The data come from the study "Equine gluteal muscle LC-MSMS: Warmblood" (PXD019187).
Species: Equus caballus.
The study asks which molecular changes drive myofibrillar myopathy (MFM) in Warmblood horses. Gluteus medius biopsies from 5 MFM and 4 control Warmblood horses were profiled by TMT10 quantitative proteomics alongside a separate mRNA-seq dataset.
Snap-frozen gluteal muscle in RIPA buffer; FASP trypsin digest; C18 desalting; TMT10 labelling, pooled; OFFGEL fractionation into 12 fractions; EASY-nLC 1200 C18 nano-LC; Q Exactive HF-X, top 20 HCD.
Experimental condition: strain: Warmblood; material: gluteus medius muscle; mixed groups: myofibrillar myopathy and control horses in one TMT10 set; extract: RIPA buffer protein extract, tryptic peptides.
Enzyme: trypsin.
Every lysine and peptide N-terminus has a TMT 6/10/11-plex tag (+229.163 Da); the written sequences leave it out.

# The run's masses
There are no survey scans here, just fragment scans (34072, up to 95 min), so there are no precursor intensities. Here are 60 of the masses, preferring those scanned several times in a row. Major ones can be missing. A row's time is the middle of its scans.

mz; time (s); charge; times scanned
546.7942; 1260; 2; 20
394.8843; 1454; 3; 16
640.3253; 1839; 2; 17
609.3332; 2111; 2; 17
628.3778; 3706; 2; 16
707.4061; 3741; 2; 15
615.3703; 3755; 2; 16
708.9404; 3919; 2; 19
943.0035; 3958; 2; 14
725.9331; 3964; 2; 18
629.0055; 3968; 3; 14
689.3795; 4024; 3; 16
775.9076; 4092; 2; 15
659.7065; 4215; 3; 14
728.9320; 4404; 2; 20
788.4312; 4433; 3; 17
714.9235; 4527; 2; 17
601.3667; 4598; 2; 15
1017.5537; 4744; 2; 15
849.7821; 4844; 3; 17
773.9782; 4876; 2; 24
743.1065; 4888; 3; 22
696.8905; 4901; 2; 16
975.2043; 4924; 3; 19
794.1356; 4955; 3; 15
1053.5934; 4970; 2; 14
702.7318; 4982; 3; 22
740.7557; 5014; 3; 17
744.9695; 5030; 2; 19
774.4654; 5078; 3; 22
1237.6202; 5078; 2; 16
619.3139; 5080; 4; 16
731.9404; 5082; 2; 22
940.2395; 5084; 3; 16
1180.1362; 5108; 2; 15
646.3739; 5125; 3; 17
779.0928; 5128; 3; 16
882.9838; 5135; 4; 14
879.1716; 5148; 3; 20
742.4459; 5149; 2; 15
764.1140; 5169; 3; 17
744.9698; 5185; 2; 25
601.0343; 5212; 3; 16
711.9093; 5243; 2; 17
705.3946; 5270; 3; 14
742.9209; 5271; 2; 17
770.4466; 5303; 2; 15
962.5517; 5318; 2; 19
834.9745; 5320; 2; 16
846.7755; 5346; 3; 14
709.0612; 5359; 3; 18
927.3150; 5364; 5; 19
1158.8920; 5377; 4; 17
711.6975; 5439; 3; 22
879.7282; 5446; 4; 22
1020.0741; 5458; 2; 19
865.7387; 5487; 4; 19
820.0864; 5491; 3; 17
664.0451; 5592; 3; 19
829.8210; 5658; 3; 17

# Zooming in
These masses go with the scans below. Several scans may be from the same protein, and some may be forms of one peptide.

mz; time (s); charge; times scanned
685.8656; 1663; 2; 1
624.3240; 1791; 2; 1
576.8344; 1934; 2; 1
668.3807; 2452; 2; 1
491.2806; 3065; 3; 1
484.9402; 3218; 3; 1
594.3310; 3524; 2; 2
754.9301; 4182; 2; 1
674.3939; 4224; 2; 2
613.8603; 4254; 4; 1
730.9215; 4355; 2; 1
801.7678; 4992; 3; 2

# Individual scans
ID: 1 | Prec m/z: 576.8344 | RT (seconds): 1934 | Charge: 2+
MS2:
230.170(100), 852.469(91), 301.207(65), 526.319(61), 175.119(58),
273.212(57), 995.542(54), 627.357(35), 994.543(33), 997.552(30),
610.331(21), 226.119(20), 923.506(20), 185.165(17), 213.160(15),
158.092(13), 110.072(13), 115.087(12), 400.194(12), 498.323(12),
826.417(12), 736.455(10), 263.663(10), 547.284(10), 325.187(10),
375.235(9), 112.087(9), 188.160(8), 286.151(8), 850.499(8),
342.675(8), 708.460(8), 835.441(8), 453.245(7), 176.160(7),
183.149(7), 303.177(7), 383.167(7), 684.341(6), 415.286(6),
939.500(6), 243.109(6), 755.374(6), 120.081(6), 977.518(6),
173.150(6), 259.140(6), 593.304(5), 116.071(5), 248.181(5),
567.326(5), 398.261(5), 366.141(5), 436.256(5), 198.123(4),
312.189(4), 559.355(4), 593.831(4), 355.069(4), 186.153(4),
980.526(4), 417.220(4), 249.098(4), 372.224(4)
Top hit: ALEAVHGAR [0.30]
From: Exocyst complex component 3 like 1 (EXOC3L1, A0A9L0SLA3), if the peptide is right
Fragment matches:
mz,ion
110.07,immonium H
112.09,immonium R-NH3
158.09,y1-NH3
175.12,y1
230.17,tag ion
273.21,a1
286.15,y3-NH3
301.21,b1
303.18,y3
835.44,y8-NH3
850.50,b6
852.47,y8

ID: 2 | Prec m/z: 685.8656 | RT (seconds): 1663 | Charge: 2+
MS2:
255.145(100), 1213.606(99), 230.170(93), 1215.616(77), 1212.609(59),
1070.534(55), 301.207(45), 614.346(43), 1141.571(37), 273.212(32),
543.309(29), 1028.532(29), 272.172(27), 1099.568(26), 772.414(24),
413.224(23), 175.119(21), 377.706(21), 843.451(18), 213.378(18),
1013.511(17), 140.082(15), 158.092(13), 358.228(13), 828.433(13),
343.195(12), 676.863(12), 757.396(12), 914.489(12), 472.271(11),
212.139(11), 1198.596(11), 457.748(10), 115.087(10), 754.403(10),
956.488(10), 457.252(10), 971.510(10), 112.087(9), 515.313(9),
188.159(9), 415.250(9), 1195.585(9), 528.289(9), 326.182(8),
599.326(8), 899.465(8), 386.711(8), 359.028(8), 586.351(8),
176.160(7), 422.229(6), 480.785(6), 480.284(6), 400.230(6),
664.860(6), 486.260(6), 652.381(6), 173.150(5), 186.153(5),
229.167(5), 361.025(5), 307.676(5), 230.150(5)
Top hit: AGGGAAASAAGGAPR [0.99]
From: L antigen family member 3 (LAGE3, A0A3Q2HA32)
Fragment matches:
mz,ion
112.09,immonium R-NH3
158.09,y1-NH3
175.12,y1
230.17,tag ion
255.15,y2-NH3
272.17,y2
273.21,a1
301.21,b1
326.18,y3-NH3
358.23,b2
400.23,y4
415.25,b3
457.25,y5
472.27,b4
515.31,a5
528.29,y6
543.31,b5
586.35,a6
599.33,y7
614.35,b6
676.86,p-H2O(2+)
754.40,b8-H2O
757.40,y9
772.41,b8
828.43,y10
843.45,b9
899.47,y11
914.49,b10
956.49,y12
971.51,b11
1013.51,y13
1028.53,b12
1070.53,y14
1099.57,b13

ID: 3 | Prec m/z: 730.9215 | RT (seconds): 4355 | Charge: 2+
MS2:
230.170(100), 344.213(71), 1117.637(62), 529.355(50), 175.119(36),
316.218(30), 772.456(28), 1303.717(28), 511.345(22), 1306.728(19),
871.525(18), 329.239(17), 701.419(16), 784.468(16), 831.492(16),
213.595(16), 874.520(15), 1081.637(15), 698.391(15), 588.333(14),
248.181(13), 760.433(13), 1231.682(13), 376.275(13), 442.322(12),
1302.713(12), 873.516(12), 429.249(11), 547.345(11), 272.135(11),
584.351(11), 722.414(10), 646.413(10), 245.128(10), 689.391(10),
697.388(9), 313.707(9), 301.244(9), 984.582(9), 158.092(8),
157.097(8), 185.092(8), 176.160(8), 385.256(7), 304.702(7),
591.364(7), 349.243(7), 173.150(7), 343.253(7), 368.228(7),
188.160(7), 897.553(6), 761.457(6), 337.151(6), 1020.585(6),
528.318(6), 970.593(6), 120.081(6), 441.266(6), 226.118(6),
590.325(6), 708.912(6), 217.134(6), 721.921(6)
Top hit: NPFLAVVTTNR [0.99]
From: NADPH--cytochrome P450 reductase (POR, A0A9L0S2P0)
Fragment matches:
mz,ion
120.08,immonium F
158.09,y1-NH3
175.12,y1
230.17,tag ion
272.14,y2-NH3
316.22,a1
344.21,b1
429.25,int. PFLA
441.27,b2
528.32,int. PFLAV
588.33,b3
590.33,y5
689.39,y6
701.42,b4
721.92,p-H2O(2+)
722.41,p-NH3(2+)
760.43,y7
772.46,b5
871.53,b6
873.52,y8
970.59,b7
1020.59,y9
1117.64,y10

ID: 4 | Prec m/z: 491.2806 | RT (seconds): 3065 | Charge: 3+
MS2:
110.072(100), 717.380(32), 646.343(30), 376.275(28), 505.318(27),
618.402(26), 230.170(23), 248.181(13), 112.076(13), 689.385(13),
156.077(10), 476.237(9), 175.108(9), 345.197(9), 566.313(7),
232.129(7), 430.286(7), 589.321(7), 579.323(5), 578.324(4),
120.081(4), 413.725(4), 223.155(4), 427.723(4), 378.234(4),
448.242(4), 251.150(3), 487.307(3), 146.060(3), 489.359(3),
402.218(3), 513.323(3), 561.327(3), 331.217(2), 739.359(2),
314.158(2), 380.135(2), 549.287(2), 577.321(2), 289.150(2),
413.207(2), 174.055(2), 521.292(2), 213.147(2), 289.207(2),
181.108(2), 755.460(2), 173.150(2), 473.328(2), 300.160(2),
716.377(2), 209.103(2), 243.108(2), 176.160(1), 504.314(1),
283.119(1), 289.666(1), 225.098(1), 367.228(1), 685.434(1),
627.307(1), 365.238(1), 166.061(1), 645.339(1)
Top hit: DMLGAHLEK [0.99]
From: NIF3-like protein 1 (NIF3L1, A0A9L0SA75)
Fragment matches:
mz,ion
110.07,immonium H
181.11,int. AH-CO
209.10,int. AH
223.16,int. HL-CO
230.17,tag ion
251.15,int. HL
345.20,b1
376.28,y1
378.23,y4(2+)
427.72,b6(2+)
448.24,a2
476.24,b2
487.31,y2-H2O
505.32,y2
561.33,a3
589.32,b3
618.40,y3
646.34,b4
689.39,a5
717.38,b5
755.46,y4

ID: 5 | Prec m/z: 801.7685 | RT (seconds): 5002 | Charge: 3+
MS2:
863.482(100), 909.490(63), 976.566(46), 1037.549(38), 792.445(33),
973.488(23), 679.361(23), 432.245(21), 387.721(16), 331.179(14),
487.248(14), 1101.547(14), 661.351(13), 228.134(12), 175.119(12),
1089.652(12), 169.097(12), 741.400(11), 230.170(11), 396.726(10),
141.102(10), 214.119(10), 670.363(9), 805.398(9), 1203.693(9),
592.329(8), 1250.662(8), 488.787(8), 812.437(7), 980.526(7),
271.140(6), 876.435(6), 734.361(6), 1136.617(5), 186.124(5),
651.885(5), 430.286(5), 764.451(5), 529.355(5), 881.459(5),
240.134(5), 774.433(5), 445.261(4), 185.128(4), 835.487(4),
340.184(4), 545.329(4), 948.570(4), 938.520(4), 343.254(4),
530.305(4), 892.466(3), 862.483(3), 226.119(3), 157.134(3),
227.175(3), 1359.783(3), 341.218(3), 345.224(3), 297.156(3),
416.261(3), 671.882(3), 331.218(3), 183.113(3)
Top hit: TNFSLAILNVGAPAAGM[Oxidation]NAAVR [0.99]
From: ATP-dependent 6-phosphofructokinase (PFKL, A0A9L0S0F5)
Fragment matches:
mz,ion
141.10,int. AP-CO
157.13,int. LA-CO
169.10,int. AP
175.12,y1
185.13,int. LA
186.12,int. NV-CO
214.12,int. NV
226.12,int. GAP
227.18,int. IL
228.13,int. LN
230.17,tag ion
240.13,int. APA
271.14,int. NVG
297.16,int. GAPA
331.22,b1
341.22,int. ILN
345.22,y3
416.26,y4
445.26,b2
487.25,y10(2+)
530.31,y5
592.33,b3
661.35,b4-H2O
670.36,y7-CH4SO
679.36,b4
734.36,y7
741.40,y8-CH4SO
764.45,a5
774.43,b5-H2O
792.45,b5
805.40,y8
812.44,y9-CH4SO
835.49,a6
863.48,b6
876.44,y9
909.49,y10-CH4SO
948.57,a7
973.49,y10
976.57,b7
980.53,y11-CH4SO
1037.55,y12-CH4SO
1089.65,b8
1101.55,y12
1136.62,y13-CH4SO
1203.69,b9
1250.66,y14-CH4SO
1359.78,b11

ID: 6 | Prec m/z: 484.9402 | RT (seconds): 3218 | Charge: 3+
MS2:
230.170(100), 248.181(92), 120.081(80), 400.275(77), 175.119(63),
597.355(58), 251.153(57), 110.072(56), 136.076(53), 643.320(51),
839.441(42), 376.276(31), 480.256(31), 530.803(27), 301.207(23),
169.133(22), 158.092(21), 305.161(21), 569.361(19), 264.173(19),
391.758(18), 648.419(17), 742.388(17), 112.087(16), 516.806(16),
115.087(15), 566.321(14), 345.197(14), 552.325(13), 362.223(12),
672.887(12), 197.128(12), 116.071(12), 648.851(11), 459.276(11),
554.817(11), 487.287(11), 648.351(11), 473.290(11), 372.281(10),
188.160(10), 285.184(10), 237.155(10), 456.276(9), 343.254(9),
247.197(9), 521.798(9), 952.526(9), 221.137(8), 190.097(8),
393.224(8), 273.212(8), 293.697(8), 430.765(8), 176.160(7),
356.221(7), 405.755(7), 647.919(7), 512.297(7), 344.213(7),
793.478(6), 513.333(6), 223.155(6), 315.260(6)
Top hit: DRIPVYSAFR [0.99]
From: Endonuclease domain containing 1 (ENDOD1, F6RVV9)
Fragment matches:
mz,ion
112.09,immonium R-NH3
120.08,immonium F
136.08,immonium Y
158.09,y1-NH3
169.13,int. PV-CO
175.12,y1
197.13,int. PV
230.17,tag ion
251.15,b2(2+)
305.16,y2-NH3
345.20,b1
356.22,b4(2+)
393.22,y3
405.76,b5(2+)
480.26,y4
487.29,b6(2+)
521.80,b7-H2O(2+)
530.80,b7(2+)
554.82,y9(2+)
566.32,b8(2+)
597.36,b3-NH3
643.32,y5
742.39,y6
793.48,b5-NH3
839.44,y7
952.53,y8

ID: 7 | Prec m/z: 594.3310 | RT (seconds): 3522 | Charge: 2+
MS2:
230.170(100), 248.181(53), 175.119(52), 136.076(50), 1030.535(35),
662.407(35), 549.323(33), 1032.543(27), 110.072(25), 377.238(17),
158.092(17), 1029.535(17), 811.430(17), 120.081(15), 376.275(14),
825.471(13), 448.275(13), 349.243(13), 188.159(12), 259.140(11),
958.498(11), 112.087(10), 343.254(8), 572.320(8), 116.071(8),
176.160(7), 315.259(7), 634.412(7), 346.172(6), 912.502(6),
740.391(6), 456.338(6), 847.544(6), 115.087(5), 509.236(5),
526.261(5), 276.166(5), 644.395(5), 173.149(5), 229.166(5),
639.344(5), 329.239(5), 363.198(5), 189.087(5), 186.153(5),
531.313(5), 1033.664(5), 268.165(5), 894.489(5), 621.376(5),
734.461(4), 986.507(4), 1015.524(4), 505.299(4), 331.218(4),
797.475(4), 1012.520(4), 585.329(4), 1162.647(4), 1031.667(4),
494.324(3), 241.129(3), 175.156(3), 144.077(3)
Top hit: FATLYSTR [0.99]
From: Endonuclease domain containing 1 (ENDOD1, F6RVV9)
Fragment matches:
mz,ion
112.09,immonium R-NH3
120.08,immonium F
136.08,immonium Y
158.09,y1-NH3
175.12,y1
189.09,int. ST
230.17,tag ion
259.14,y2-NH3
276.17,y2
346.17,y3-NH3
349.24,a1
363.20,y3
377.24,b1
448.28,b2
509.24,y4-NH3
526.26,y4
531.31,b3-H2O
549.32,b3
585.33,p-H2O(2+)
634.41,a4
639.34,y5
644.40,b4-H2O
662.41,b4
740.39,y6
797.48,a5
811.43,y7
825.47,b5
894.49,b6-H2O
912.50,b6

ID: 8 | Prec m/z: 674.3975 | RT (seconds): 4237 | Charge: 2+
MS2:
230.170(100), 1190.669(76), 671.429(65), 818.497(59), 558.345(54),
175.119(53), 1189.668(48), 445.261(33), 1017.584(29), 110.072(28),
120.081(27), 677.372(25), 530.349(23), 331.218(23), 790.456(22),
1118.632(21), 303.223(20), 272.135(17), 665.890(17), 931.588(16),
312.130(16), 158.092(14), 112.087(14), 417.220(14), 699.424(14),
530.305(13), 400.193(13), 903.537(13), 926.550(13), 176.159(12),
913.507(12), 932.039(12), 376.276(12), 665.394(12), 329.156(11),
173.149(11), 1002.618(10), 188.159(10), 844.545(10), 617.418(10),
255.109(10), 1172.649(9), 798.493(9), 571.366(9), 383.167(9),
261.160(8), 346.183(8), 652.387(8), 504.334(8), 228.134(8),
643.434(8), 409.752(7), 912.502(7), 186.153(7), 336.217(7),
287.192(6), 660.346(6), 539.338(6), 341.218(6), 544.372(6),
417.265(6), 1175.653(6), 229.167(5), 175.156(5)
Top hit: TNLIFLAGNR [0.99]
From: Alanyl-tRNA editing protein Aarsd1 (AARSD1, A0A9L0RPV6)
Fragment matches:
mz,ion
112.09,immonium R-NH3
120.08,immonium F
158.09,y1-NH3
175.12,y1
228.13,int. NL
230.17,tag ion
261.16,int. IF
272.14,y2-NH3
303.22,a1
329.16,y3-NH3
331.22,b1
341.22,int. NLI
346.18,y3
400.19,y4-NH3
417.22,y4
417.27,a2
445.26,b2
530.31,y5
530.35,a3
558.35,b3
643.43,a4
660.35,y6-NH3
665.39,p-H2O(2+)
665.89,p-NH3(2+)
671.43,b4
677.37,y6
790.46,y7
818.50,b5
903.54,y8
931.59,b6
1002.62,b7
1017.58,y9

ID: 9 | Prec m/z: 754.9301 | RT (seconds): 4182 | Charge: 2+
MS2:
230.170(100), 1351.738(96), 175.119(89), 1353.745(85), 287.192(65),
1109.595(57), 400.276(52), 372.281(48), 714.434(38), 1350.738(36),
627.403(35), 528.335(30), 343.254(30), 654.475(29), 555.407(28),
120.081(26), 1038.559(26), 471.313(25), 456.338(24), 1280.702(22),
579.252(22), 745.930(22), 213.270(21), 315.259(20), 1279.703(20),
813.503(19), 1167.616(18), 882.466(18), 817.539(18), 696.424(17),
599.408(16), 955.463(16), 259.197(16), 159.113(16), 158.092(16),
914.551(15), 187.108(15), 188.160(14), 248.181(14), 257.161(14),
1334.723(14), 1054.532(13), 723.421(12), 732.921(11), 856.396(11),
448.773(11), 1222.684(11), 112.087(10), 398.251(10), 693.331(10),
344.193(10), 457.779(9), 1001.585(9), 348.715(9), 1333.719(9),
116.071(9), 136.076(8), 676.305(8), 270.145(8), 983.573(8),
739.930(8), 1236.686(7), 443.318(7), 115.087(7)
Top hit: GIAGVSVTSFSVR [0.99]
From: NIF3-like protein 1 (NIF3L1, A0A9L0SA75)
Fragment matches:
mz,ion
112.09,immonium R-NH3
120.08,immonium F
158.09,y1-NH3
159.11,int. VS-CO
175.12,y1
187.11,int. VS
230.17,tag ion
257.16,y2-NH3
259.20,a1
287.19,b1
344.19,y3-NH3
372.28,a2
400.28,b2
443.32,a3
471.31,b3
528.34,b4
599.41,a5
627.40,b5
696.42,b6-H2O
714.43,b6
745.93,p-H2O(2+)
813.50,b7
882.47,y8
914.55,b8
983.57,b9-H2O
1001.59,b9
1038.56,y10
1109.60,y11
1222.68,y12

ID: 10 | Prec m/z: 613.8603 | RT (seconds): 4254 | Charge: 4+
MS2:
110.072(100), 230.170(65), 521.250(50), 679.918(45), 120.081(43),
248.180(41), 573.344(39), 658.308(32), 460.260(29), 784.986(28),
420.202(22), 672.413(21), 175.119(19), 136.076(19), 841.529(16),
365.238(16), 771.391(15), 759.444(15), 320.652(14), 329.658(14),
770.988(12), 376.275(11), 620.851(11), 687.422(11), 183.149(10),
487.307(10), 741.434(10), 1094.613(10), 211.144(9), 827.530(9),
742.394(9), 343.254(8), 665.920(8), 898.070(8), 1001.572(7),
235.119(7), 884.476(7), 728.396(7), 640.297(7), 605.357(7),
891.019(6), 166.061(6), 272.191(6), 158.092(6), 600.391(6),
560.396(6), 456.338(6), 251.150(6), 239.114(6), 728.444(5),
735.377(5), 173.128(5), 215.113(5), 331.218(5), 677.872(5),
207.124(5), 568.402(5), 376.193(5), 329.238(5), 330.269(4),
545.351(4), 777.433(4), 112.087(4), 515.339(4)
Top hit: TEIVSLEKPLLLHTGMGR [0.99]
From: NIF3-like protein 1 (NIF3L1, A0A9L0SA75)
Fragment matches:
mz,ion
110.07,immonium H
112.09,immonium R-NH3
158.09,y1-NH3
175.12,y1
183.15,int. PL-CO
211.14,int. PL
215.11,y2-NH3
230.17,tag ion
239.11,int. HT
251.15,int. LH
320.65,y6-H2O(2+)
329.66,y6(2+)
331.22,b1
420.20,y4
460.26,b2
487.31,int. EK
521.25,y5
545.35,a3
568.40,int. KPL
573.34,b3
600.39,int. LEK
640.30,y6-H2O
658.31,y6
672.41,b4
679.92,b8(2+)
687.42,int. SLEK
728.44,b9(2+)
741.43,b5-H2O
759.44,b5
771.39,y7
784.99,b10(2+)
841.53,b11(2+)
884.48,y8
891.02,y14(2+)
898.07,b12(2+)
1001.57,b7
1094.61,y10

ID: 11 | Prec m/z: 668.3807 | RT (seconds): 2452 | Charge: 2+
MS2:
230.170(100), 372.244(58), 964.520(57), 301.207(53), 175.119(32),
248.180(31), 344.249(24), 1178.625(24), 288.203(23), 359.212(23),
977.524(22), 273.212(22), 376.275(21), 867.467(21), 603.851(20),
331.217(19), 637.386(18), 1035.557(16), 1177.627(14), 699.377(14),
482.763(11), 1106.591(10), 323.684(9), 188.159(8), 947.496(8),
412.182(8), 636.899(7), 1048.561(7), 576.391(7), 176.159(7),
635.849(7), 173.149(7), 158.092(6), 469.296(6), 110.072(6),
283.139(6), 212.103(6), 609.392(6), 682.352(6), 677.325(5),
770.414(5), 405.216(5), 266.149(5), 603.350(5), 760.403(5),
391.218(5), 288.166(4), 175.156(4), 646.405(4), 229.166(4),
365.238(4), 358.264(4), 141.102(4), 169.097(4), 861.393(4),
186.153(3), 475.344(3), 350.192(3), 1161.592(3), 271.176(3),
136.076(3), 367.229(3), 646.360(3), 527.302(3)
Top hit: AAPPAPGGAELR [0.99]
From: Endonuclease domain containing 1 (ENDOD1, F6RVV9)
Fragment matches:
mz,ion
141.10,int. AP-CO
158.09,y1-NH3
169.10,int. AP
175.12,y1
212.10,int. PGG
230.17,tag ion
266.15,int. APP
271.18,y2-NH3
273.21,a1
283.14,int. APGG
288.20,y2
301.21,b1
344.25,a2
350.19,y7(2+)
372.24,b2
412.18,int. PGGAE
469.30,b3
482.76,y10(2+)
609.39,a5
637.39,b5
682.35,y7-NH3
699.38,y7
770.41,y8
867.47,y9
947.50,y10-NH3
964.52,y10
1035.56,y11
1048.56,b10

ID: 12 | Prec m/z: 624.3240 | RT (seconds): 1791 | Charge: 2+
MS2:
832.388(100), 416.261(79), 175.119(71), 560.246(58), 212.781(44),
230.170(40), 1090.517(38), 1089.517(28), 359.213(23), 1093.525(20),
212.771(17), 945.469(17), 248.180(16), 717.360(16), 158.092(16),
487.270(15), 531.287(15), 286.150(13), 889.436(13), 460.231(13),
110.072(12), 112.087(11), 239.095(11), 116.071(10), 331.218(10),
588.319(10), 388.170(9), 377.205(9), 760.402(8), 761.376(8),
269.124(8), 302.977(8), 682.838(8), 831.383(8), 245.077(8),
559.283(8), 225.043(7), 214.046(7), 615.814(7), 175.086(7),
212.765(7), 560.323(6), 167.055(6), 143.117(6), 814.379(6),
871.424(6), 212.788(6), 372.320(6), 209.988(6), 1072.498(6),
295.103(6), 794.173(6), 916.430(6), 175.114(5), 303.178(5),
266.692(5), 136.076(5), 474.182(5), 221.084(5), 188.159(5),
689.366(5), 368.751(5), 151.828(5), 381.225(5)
Top hit: EQTEDLQR [0.99]
From: Serine/threonine-protein phosphatase CPPED1 (CPPED1, A0A9L0STP2)
Fragment matches:
mz,ion
112.09,immonium R-NH3
158.09,y1-NH3
175.12,y1
230.17,tag ion
245.08,int. ED
286.15,y2-NH3
303.18,y2
331.22,a1
359.21,b1
416.26,y3
474.18,int. QTED
487.27,b2
531.29,y4
560.32,a3
588.32,b3
615.81,p-NH3(2+)
689.37,a4
717.36,b4
761.38,y6
814.38,b5-H2O
832.39,b5
871.42,y7-H2O
889.44,y7
945.47,b6

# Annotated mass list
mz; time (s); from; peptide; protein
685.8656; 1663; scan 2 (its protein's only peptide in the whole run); AGGGAAASAAGGAPR; LAGE3 (rests on one peptide)
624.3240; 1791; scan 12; EQTEDLQR; CPPED1
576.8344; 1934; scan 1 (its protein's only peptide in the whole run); ALEAVHGAR (only a guess); EXOC3L1, if the peptide is right (rests on one peptide)
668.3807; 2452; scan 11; AAPPAPGGAELR; ENDOD1
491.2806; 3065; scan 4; DMLGAHLEK; NIF3L1
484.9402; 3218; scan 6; DRIPVYSAFR; ENDOD1
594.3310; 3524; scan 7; FATLYSTR; ENDOD1
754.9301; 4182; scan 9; GIAGVSVTSFSVR; NIF3L1
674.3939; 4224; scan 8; TNLIFLAGNR; AARSD1
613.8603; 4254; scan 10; TEIVSLEKPLLLHTGMGR; NIF3L1
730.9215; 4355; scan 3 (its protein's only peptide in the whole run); NPFLAVVTTNR; POR (rests on one peptide)
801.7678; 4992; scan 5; TNFSLAILNVGAPAAGM[Oxidation]NAAVR; PFKL

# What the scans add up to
- Scans 4, 9 and 10: 3 peptides of NIF3-like protein 1 (NIF3L1, A0A9L0SA75). These scans cover residues 205-217, 252-269 and 369-377 of its 394 residues.
- Scans 6, 7 and 11: 3 peptides of Endonuclease domain containing 1 (ENDOD1, F6RVV9). These scans cover residues 65-94 of its 500 residues.